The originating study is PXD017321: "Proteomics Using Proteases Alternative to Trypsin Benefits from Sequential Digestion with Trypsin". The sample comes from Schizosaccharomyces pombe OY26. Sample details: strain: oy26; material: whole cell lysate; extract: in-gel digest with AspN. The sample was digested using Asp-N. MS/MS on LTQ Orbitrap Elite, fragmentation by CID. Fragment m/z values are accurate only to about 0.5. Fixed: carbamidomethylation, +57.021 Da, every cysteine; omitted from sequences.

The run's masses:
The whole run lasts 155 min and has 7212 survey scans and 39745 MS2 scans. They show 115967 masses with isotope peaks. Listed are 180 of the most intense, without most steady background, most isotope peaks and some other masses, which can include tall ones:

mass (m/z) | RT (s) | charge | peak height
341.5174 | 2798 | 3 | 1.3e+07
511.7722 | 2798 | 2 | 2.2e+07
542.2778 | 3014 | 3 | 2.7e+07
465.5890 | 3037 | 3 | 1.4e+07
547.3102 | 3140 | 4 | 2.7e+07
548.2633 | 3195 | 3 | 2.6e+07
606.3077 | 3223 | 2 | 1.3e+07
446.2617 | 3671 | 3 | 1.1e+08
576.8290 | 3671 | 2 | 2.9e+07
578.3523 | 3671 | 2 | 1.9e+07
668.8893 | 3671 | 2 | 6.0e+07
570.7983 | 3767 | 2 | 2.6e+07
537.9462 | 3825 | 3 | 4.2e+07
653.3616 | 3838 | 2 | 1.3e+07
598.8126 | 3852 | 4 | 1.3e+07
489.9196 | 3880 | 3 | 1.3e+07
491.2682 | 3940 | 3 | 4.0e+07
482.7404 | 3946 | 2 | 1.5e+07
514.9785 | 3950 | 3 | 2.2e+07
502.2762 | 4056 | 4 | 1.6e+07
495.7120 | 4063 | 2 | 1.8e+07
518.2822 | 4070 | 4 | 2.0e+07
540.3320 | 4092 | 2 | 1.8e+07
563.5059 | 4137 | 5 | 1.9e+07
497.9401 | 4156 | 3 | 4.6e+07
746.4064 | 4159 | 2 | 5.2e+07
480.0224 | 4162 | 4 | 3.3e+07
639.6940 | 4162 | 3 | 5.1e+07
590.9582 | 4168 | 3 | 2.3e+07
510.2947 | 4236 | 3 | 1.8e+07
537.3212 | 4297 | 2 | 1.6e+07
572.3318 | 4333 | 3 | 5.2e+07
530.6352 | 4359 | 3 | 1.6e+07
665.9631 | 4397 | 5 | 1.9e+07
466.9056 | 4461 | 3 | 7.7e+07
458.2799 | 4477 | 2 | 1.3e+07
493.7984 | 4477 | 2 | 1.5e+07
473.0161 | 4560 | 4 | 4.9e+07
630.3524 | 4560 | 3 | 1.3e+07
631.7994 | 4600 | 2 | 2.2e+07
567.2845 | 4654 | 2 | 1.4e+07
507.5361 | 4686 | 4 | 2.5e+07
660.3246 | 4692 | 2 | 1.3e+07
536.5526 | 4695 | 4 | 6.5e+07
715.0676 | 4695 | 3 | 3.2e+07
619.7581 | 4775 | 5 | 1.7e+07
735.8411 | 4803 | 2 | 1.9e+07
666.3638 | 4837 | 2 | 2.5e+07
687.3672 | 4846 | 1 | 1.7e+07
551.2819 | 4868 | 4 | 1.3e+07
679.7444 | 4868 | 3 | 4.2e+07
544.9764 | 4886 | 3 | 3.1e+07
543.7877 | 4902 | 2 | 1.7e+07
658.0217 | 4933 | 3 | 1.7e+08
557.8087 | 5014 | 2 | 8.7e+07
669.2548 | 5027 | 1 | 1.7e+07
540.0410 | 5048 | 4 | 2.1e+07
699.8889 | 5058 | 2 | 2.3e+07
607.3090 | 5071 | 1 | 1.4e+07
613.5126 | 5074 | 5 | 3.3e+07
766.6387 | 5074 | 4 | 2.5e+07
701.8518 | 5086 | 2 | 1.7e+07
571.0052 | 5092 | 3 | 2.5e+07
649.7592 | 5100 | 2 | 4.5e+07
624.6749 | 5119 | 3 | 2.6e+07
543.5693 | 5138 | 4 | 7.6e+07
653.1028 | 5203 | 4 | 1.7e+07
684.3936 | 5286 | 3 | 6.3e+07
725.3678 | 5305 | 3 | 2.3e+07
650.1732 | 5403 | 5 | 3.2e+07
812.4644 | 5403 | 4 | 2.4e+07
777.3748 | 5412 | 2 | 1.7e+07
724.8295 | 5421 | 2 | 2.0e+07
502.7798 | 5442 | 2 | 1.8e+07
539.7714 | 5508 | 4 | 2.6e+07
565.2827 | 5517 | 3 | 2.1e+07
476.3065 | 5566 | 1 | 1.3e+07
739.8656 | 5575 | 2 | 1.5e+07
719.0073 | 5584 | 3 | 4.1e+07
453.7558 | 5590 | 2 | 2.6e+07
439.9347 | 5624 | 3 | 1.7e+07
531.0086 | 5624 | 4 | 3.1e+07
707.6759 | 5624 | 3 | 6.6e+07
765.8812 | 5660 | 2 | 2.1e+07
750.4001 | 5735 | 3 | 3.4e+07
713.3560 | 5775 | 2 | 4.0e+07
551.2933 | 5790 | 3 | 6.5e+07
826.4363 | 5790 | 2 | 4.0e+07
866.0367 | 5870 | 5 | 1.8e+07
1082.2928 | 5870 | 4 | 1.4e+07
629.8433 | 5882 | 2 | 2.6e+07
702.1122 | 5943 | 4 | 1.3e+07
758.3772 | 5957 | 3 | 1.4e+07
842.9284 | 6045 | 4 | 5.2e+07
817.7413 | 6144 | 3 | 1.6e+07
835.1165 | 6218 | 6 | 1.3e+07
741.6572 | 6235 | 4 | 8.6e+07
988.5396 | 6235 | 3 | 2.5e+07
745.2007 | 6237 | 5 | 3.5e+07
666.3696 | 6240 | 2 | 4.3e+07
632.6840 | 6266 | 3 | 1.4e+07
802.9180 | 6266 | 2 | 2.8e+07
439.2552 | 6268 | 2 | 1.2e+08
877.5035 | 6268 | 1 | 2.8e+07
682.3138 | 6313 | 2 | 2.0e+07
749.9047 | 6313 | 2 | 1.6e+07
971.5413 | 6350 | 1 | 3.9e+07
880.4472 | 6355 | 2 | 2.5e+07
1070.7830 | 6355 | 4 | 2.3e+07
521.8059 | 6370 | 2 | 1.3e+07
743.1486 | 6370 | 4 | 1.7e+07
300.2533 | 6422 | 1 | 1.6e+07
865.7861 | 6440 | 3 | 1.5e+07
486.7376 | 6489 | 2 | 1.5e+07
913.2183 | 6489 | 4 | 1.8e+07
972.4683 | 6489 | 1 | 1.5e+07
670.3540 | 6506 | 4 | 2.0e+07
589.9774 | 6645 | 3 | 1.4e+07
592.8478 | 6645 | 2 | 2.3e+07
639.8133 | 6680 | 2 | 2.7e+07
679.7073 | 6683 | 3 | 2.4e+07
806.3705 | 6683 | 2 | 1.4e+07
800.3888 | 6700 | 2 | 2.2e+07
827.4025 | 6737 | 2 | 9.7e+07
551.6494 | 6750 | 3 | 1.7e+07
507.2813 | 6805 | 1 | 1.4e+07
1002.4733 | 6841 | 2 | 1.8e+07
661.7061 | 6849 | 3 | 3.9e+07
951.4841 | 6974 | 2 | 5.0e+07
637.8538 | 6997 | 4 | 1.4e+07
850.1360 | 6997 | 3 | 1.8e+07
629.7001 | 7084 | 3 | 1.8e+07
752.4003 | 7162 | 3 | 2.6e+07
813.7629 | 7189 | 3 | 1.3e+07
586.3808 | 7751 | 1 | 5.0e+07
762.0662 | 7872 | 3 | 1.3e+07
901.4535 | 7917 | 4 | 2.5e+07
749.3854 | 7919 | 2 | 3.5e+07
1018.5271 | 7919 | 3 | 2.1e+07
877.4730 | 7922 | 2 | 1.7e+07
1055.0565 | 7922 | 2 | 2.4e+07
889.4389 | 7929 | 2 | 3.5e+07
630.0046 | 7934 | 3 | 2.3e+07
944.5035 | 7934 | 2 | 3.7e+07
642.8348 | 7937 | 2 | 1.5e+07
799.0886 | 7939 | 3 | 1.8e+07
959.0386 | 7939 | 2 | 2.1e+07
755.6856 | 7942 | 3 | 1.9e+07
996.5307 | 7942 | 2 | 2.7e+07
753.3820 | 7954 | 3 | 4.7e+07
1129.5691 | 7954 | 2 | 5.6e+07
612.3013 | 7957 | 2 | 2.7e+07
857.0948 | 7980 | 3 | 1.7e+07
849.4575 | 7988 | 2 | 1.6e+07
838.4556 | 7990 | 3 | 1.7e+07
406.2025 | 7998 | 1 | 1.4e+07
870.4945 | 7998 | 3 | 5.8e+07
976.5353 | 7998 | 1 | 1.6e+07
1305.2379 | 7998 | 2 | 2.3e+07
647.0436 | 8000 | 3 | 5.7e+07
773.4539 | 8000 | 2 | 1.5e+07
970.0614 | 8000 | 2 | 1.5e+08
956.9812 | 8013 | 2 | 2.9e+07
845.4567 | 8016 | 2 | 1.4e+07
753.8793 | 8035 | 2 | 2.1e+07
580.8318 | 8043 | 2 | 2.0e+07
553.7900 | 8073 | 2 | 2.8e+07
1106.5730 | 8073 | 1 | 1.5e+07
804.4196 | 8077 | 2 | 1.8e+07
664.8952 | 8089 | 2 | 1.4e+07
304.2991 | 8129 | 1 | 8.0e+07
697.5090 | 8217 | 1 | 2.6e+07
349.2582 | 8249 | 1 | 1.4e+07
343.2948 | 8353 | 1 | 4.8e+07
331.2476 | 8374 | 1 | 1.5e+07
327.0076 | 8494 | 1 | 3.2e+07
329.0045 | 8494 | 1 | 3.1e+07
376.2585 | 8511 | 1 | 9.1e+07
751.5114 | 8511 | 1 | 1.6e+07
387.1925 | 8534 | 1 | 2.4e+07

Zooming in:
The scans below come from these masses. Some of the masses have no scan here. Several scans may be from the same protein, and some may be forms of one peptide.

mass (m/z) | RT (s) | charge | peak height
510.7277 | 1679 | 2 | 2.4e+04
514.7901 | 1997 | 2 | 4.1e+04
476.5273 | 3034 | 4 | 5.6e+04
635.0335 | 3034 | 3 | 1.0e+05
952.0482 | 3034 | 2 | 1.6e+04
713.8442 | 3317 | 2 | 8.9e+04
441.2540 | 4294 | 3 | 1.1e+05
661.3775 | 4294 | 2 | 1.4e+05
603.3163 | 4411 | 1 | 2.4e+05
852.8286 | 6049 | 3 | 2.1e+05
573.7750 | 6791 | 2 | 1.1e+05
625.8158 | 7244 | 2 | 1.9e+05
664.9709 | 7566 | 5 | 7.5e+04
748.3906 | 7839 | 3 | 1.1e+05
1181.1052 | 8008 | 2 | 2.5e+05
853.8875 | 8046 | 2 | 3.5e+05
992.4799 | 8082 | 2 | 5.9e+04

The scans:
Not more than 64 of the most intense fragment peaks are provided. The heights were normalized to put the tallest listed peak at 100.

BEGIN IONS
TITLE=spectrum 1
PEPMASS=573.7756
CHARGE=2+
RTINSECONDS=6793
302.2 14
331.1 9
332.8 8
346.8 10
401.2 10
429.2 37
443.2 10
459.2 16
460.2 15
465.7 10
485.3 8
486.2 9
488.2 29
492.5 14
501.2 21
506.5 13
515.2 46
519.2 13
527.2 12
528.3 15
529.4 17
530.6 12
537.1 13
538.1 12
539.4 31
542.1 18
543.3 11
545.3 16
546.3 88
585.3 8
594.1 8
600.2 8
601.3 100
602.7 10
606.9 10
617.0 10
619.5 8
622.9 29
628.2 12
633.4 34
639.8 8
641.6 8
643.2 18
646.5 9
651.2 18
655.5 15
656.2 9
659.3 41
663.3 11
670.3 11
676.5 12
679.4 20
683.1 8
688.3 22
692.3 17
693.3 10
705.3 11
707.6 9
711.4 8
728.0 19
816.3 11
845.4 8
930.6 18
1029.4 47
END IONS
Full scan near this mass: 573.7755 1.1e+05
Peptide candidates:
1. DDAWLSQNVV (prob. 99%)
Protein: Actin cytoskeleton-regulatory complex protein pan1 (pan1, Q10172)
Assignments:
- b5, 601.3
- y5, 546.3
- b9, 1029.4
- y6, 659.3
- b4, 488.2
- b6, 688.3
- y4, 459.2
- y5-H2O, 528.3
- b3, 302.2
- b6-H2O, 670.3
- b7, 816.3
- y3, 331.1
- y7, 845.4

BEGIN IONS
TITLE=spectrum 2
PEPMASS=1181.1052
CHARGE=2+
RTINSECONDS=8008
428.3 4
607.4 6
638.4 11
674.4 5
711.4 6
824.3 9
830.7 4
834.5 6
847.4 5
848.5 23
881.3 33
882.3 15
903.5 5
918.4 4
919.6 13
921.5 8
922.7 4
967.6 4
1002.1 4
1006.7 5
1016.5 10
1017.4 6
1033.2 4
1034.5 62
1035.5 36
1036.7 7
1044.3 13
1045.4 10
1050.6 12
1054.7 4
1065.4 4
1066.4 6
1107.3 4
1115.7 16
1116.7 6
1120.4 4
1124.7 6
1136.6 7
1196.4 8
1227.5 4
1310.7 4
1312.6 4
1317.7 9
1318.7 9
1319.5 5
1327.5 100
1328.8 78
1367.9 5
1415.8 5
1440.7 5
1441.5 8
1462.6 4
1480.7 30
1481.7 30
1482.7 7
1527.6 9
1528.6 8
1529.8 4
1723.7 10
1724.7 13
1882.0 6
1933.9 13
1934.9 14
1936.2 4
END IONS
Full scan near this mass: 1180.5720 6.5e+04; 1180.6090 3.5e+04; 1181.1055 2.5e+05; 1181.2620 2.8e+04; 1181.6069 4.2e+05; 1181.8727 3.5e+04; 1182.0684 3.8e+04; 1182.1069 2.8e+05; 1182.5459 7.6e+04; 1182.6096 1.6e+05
Peptide candidates:
1. DAKIPLPVSLPWYPDGMAFML (prob. 90%)
Protein: Multisite-specific tRNA:(cytosine-C(5))-methyltransferase trm4a (trm4a, Q9HGQ2)
Assignments:
- y11, 1327.5
- b10, 1034.5
- b10 M+1, 1035.5
- y8, 881.3
- b13 M+1, 1481.7
- b13, 1480.7
- b20(2+), 1115.7
- y8 M+1, 882.3
- y17, 1933.9
- y15 M+1, 1724.7
- y9, 1044.3
- b6, 638.4
- y15, 1723.7
- b10-H2O, 1016.5
- y9 M+1, 1045.4
- b12, 1317.7
- y13, 1527.6
- b12 M+1, 1318.7
- b9, 921.5
- y13 M+1, 1528.6
- b8, 834.5
- y12, 1440.7
- b9-H2O, 903.5
- b4, 428.3
- b13-H2O, 1462.6

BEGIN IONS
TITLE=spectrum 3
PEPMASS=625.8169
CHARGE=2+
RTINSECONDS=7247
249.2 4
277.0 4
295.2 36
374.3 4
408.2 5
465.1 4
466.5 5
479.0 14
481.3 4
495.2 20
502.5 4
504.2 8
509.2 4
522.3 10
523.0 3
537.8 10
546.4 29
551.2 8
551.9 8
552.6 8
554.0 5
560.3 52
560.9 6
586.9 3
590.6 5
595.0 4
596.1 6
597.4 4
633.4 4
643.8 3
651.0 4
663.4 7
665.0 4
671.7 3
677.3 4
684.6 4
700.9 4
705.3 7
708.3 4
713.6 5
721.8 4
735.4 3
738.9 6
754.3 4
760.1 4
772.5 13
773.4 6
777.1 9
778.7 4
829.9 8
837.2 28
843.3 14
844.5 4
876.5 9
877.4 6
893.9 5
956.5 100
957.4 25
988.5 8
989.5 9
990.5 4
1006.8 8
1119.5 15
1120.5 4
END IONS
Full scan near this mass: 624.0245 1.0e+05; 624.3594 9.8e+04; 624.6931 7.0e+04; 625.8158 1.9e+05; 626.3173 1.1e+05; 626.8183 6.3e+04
Peptide candidates:
1. DFIGHAMALYL (prob. 99%)
Protein: Probable secretory pathway GDP dissociation inhibitor 1 (gdi1, Q10305)
Assignments:
- b9, 956.5
- b10(2+), 560.3
- y2, 295.2
- b9 M+1, 957.4
- y9(2+), 495.2
- b10, 1119.5
- b8, 843.3
- b7, 772.5
- y9, 988.5
- y6-H2O, 663.4
- b7 M+1, 773.4
- y3, 408.2
- b10 M+1, 1120.5
- b8 M+1, 844.5
- b7-H2O, 754.3

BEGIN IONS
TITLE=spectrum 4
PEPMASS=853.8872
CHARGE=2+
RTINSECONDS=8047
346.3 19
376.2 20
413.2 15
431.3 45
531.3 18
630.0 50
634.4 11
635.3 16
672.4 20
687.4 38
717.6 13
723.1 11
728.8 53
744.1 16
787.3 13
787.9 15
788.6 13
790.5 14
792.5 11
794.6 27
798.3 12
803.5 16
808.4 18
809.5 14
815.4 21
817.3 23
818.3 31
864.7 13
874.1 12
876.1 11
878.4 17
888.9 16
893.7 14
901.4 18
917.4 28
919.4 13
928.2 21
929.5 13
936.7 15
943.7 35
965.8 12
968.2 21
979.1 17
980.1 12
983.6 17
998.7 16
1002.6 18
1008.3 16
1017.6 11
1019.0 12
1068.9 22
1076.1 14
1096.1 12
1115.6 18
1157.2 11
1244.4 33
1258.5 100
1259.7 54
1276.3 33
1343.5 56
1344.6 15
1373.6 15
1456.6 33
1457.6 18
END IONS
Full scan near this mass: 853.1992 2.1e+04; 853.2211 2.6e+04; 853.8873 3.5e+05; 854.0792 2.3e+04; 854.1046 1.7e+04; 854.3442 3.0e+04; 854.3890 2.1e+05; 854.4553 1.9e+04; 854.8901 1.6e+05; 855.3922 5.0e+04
Peptide candidates:
1. DSLDPEDETLEVLMT (prob. 99%)
Protein: S-adenosylmethionine decarboxylase proenzyme (spe2, Q9P7E3)
Assignments:
- b12, 1343.5
- b4, 431.3
- y11, 1276.3
- b11, 1244.4
- b13, 1456.6
- y8-H2O, 917.4
- b13 M+1, 1457.6
- b10, 1115.6
- b8, 901.4
- b12 M+1, 1344.6
- b4-H2O, 413.2
- y12-H2O, 1373.6

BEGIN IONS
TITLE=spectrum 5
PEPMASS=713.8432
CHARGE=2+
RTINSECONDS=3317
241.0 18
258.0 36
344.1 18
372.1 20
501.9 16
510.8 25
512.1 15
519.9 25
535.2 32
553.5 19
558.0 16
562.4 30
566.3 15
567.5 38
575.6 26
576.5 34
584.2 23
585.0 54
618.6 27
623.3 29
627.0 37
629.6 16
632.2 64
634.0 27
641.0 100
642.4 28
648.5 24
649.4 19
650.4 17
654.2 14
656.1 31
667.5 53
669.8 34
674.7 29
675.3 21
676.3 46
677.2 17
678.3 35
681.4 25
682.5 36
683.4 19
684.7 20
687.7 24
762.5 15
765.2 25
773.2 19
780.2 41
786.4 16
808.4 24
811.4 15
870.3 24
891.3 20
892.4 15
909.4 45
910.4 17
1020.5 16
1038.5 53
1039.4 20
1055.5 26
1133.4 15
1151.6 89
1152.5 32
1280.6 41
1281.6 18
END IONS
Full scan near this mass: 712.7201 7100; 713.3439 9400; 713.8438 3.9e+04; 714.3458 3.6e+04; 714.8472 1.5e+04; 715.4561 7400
Peptide candidates:
1. (ac)-TDIGKHNTEIEQ (prob. 99%)
Protein: Protein YIP4 (SPAC644.13c, Q9P6P8)
Assignments:
- b11(2+), 641.0
- b10, 1151.6
- y10(2+), 585.0
- b9, 1038.5
- b6-H2O, 676.3
- b8, 909.4
- b11, 1280.6
- b10(2+), 576.5
- b10 M+1, 1152.5
- y11(2+), 642.4
- y9, 1055.5
- b7, 808.4
- y7, 870.3
- b3, 372.1
- b8-H2O, 891.3
- b9 M+1, 1039.4
- b2-H2O, 241.0
- b11 M+1, 1281.6
- a3, 344.1
- b6-H2O M+1, 677.2
- b8 M+1, 910.4
- b9-H2O, 1020.5
- b10-H2O, 1133.4

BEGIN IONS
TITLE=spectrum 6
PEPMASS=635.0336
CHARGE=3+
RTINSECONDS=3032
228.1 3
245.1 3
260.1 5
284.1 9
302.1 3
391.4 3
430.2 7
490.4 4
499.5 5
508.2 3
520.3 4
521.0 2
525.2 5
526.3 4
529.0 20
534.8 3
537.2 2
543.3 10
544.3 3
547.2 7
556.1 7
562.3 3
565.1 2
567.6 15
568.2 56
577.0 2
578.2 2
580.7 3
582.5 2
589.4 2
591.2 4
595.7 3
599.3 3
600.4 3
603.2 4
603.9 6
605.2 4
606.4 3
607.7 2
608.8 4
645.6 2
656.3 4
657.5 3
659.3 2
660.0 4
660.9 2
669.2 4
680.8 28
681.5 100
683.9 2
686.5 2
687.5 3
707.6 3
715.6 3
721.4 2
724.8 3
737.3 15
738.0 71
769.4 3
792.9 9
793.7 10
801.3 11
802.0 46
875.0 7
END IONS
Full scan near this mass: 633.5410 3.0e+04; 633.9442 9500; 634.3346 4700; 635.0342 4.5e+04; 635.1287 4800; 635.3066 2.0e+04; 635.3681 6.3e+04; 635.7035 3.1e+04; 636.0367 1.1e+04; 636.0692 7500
Peptide candidates:
1. DSVQIIIPQNQVKRKH (prob. 99%)
Protein: Probable secretory pathway GDP dissociation inhibitor 1 (gdi1, Q10305)
Assignments:
- y4, 568.2
- y11(2+), 680.8
- y9(2+) or y14(3+), 567.6
- y12(2+), 737.3
- y13(2+) or b14-H2O(2+), 801.3
- b5, 543.3
- y13-NH3(2+) or y13-H2O(2+), 792.9
- y2, 284.1
- b6, 656.3
- b3, 302.1
- b5 M+1, 544.3
- b7, 769.4

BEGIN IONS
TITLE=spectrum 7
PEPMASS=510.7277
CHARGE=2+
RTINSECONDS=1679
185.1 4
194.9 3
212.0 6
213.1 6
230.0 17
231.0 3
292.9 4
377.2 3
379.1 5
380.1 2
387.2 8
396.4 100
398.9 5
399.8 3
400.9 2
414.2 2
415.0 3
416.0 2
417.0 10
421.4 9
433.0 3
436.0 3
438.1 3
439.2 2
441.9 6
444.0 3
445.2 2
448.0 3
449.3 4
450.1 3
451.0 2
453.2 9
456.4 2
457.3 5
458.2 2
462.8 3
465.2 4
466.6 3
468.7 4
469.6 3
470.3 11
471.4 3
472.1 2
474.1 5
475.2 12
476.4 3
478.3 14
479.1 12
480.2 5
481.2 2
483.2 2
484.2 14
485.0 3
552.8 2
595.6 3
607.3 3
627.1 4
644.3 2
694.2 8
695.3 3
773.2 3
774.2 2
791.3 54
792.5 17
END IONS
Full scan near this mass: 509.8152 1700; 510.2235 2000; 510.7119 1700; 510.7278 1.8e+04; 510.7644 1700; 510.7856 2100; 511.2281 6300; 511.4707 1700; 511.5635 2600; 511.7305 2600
Peptide candidates:
1. DNPSETTEK (prob. 99%)
Protein: Actin cytoskeleton-regulatory complex protein pan1 (pan1, Q10172)
Assignments:
- y7(2+), 396.4
- y7, 791.3
- b2, 230.0
- y4, 478.3
- y8(2+), 453.2
- y6, 694.2
- b2-NH3, 213.1
- b2-H2O, 212.0
- y6 M+1, 695.3
- y5, 607.3
- y3, 377.2
- b6, 644.3
- b4, 414.2

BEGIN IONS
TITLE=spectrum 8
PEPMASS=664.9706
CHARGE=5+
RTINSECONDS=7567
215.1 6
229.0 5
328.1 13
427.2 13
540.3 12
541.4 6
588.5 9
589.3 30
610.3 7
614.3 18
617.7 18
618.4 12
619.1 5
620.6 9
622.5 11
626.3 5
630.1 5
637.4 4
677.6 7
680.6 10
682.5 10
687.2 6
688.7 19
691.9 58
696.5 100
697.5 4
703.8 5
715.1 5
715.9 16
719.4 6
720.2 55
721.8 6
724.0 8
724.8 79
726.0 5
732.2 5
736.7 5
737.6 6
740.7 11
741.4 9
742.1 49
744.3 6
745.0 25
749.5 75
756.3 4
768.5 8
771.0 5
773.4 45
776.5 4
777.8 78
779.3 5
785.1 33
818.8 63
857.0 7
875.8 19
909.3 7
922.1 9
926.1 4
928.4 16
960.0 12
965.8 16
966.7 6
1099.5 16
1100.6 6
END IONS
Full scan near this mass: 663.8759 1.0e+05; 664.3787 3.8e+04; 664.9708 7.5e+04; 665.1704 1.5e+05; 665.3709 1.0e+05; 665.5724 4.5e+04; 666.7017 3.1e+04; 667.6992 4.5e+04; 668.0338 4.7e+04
Peptide candidates:
1. DVIVLGTGLTECVLSGLLSVDGKKVLHIDRN (prob. 90%)
Protein: Probable secretory pathway GDP dissociation inhibitor 1 (gdi1, Q10305)
Assignments:
- y22(3+), 818.8
- y20(3+), 742.1
- y21(3+), 785.1
- y19(3+), 688.7
- y17(3+), 617.7
- y27(3+), 965.8
- b4, 427.2
- b3, 328.1
- b5, 540.3
- b2, 215.1
- b8-H2O, 737.6
- b5 M+1, 541.4
- y17(2+), 926.1

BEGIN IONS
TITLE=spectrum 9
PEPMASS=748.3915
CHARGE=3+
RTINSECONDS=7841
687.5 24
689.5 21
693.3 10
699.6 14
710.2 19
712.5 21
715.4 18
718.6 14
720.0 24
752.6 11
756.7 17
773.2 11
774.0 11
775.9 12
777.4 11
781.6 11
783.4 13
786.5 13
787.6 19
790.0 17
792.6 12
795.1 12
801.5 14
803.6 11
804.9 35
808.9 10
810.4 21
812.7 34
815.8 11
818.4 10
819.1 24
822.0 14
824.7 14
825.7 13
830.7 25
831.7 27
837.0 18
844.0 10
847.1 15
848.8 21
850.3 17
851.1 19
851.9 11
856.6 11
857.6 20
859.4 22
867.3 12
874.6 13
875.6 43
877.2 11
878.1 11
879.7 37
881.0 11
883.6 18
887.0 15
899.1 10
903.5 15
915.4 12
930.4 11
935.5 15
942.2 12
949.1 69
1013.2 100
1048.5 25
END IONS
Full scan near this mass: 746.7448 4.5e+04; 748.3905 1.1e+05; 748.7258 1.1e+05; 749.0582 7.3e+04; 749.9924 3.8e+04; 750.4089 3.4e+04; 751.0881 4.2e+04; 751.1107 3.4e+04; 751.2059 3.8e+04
Peptide candidates:
1. DINEVDHTIASLSLKLFQAE (prob. 90%)
Protein: Actin cytoskeleton-regulatory complex protein pan1 (pan1, Q10172)
Assignments:
- b18(2+), 1013.2
- b17(2+), 949.1
- b16(2+), 875.6
- y9 or b19(2+), 1048.5
- b15(2+), 819.1
- y15(2+), 837.0
- y8, 935.5

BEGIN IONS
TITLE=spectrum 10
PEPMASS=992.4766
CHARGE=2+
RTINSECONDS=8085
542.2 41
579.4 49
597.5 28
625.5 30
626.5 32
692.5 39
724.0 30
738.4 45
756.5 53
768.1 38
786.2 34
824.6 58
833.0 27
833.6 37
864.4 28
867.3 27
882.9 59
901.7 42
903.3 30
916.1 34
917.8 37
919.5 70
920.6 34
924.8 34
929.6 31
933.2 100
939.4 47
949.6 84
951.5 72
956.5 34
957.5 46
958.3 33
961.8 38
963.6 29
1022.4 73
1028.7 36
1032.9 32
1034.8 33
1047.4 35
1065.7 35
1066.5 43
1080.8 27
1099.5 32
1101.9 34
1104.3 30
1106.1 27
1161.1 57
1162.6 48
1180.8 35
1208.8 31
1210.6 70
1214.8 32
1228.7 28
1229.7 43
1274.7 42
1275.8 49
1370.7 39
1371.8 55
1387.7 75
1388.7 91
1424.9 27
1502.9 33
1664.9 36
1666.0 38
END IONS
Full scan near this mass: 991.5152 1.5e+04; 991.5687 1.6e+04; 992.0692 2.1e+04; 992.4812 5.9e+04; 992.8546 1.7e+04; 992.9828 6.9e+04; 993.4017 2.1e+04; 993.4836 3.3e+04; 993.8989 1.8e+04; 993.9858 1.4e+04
Peptide candidates:
1. DSPLETLYNQIINYAET (prob. 99%)
Protein: Superkiller protein 3 (ski3, O94474)
Assignments:
- b12, 1387.7
- y8, 951.5
- b8, 919.5
- b7, 756.5
- b7-H2O, 738.4
- b11, 1274.7
- b5, 542.2
- b14 M+1, 1666.0
- b14, 1664.9
- y9, 1065.7
- b8 M+1, 920.6
- y5, 597.5
- y10, 1228.7
- y12-H2O, 1424.9

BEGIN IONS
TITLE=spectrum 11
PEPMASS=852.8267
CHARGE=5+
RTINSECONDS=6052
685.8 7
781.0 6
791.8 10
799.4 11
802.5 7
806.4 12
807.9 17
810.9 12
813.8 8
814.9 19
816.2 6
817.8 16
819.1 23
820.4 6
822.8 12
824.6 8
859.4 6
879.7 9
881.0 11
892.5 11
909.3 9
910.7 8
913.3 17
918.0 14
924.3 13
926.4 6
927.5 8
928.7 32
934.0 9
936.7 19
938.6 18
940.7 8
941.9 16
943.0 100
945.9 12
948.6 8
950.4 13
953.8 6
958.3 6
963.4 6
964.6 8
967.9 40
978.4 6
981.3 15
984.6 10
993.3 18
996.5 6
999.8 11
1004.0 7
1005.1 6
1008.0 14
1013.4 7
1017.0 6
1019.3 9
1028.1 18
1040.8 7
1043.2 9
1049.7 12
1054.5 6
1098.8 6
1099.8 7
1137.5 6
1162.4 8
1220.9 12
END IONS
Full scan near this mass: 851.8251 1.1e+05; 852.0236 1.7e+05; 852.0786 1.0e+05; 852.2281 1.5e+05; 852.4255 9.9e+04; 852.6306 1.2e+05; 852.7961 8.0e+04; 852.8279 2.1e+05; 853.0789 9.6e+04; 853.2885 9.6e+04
Peptide candidates: not identified

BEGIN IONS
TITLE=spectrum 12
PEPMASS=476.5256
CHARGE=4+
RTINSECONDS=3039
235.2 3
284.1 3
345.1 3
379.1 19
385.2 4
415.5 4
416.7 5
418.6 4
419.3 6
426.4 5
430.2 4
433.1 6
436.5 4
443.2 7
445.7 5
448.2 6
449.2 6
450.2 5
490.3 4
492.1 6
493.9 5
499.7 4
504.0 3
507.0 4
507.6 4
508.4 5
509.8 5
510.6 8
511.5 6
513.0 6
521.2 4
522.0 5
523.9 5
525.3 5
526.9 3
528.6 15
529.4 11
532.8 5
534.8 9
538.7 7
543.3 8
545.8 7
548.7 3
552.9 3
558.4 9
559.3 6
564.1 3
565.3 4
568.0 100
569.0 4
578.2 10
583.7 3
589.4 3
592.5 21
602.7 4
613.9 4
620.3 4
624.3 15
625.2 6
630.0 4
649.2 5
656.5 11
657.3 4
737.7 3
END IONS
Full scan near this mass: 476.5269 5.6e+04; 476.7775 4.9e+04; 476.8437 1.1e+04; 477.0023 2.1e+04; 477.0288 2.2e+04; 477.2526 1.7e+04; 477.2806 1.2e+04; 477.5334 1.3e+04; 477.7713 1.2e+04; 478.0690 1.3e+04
Peptide candidates:
1. DSVQIIIPQNQVKRKH (prob. 95%)
Protein: Probable secretory pathway GDP dissociation inhibitor 1 (gdi1, Q10305)
Assignments:
- y9(2+) or y14(3+), 568.0
- y9(3+), 379.1
- y10(2+), 624.3
- b6, 656.5
- y13(3+) or b14-H2O(3+), 534.8
- b5, 543.3
- b4, 430.2
- b6 M+1, 657.3

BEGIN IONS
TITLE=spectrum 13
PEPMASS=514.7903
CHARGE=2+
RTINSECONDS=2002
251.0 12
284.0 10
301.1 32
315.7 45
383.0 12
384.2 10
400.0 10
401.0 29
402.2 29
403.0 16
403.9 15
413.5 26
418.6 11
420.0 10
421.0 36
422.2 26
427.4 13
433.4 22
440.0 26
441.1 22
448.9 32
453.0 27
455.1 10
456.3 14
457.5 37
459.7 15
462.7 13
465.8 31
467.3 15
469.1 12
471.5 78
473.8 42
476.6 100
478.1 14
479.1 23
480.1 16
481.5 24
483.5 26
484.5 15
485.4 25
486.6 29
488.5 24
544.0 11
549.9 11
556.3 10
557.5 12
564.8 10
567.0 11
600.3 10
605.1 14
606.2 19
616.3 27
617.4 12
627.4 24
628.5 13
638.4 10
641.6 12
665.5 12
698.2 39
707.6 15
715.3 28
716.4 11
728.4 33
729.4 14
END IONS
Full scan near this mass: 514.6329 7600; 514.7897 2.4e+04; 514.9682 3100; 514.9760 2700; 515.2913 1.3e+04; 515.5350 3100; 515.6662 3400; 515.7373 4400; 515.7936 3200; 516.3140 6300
Peptide candidates:
1. DKKLAATPAN (prob. 98%)
Protein: Actin cytoskeleton-regulatory complex protein pan1 (pan1, Q10172)
Assignments:
- y9(2+), 457.5
- b7, 728.4
- y3, 301.1
- b9(2+), 448.9
- y4, 402.2
- b6, 627.4
- b4-H2O, 467.3
- b7 M+1, 729.4
- b6 M+1, 628.5
- b5, 556.3

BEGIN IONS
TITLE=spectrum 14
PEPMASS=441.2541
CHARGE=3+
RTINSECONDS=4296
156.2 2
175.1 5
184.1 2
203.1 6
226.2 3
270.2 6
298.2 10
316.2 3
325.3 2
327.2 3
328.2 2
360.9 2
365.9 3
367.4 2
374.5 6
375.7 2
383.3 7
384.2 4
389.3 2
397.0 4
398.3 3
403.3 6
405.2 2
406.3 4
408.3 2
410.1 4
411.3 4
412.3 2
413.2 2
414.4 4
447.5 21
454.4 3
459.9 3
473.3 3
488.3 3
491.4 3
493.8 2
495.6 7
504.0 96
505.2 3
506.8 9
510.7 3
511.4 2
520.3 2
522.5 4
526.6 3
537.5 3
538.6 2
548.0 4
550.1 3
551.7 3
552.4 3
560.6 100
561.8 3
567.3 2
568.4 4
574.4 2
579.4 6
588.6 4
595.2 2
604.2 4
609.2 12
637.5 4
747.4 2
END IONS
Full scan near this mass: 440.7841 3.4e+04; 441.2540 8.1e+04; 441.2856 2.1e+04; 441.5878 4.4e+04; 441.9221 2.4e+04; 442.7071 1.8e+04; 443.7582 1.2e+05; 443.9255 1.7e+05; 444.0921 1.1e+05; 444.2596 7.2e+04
Peptide candidates:
1. DSLIYRIKSVQ (prob. 99%)
Protein: Actin cytoskeleton-regulatory complex protein pan1 (pan1, Q10172)
Assignments:
- y9(2+), 560.6
- y8(2+), 504.0
- y7(2+), 447.5
- b3-H2O, 298.2
- b2, 203.1

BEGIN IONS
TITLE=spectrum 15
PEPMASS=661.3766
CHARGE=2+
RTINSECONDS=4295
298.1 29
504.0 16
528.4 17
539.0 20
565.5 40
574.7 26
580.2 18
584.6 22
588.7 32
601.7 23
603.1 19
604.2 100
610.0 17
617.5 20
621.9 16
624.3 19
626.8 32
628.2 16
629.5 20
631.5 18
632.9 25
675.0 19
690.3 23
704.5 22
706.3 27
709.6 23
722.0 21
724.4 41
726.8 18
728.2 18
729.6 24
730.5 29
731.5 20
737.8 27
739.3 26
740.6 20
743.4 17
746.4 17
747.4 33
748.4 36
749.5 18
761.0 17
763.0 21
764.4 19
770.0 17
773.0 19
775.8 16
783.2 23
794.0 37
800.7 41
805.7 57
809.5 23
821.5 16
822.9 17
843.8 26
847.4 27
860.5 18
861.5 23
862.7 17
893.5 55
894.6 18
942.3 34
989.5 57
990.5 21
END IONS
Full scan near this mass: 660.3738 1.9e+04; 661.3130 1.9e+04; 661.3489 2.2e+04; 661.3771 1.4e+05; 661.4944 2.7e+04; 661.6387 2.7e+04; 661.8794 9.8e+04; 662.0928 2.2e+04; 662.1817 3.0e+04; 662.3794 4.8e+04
Peptide candidates:
1. DSLIYRIKSVQ (prob. 99%)
Protein: Actin cytoskeleton-regulatory complex protein pan1 (pan1, Q10172)
Assignments:
- y10(2+), 604.2
- b8, 989.5
- y7, 893.5
- b6, 748.4
- b10(2+), 588.7
- b3-H2O, 298.1
- y6, 730.5
- b7, 861.5
- b8 M+1, 990.5
- b6 M+1, 749.5
- y7 M+1, 894.6
- y8(2+), 504.0

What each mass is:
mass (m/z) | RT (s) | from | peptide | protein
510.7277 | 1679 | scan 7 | DNPSETTEK | pan1
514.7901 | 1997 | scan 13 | DKKLAATPAN | pan1
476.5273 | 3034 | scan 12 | DSVQIIIPQNQVKRKH | gdi1
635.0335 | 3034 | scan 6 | DSVQIIIPQNQVKRKH | gdi1
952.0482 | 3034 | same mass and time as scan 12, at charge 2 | DSVQIIIPQNQVKRKH | gdi1
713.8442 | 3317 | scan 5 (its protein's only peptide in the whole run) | (ac)-TDIGKHNTEIEQ | SPAC644.13c (rests on one peptide)
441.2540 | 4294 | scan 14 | DSLIYRIKSVQ | pan1
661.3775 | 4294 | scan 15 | DSLIYRIKSVQ | pan1
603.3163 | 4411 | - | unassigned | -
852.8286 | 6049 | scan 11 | unassigned | -
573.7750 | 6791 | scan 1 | DDAWLSQNVV | pan1
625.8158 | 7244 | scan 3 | DFIGHAMALYL | gdi1
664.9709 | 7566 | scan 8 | DVIVLGTGLTECVLSGLLSVDGKKVLHIDRN | gdi1
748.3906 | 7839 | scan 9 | DINEVDHTIASLSLKLFQAE | pan1
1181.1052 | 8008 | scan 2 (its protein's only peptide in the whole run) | DAKIPLPVSLPWYPDGMAFML | trm4a (rests on one peptide)
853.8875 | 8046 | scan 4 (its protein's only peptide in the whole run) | DSLDPEDETLEVLMT | spe2 (rests on one peptide)
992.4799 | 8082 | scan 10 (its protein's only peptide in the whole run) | DSPLETLYNQIINYAET | ski3 (rests on one peptide)

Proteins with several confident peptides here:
- Scans 1, 7, 9, 13, 14 and 15: 5 peptides of Actin cytoskeleton-regulatory complex protein pan1 (pan1, Q10172). These scans cover residues 947-955, 1017-1026, 1031-1041, 1076-1095 and 1159-1168 of its 1794 residues.
- Scans 3, 6, 8 and 12: 3 peptides of Probable secretory pathway GDP dissociation inhibitor 1 (gdi1, Q10305). These scans cover residues 6-36, 182-192 and 315-330 of its 440 residues.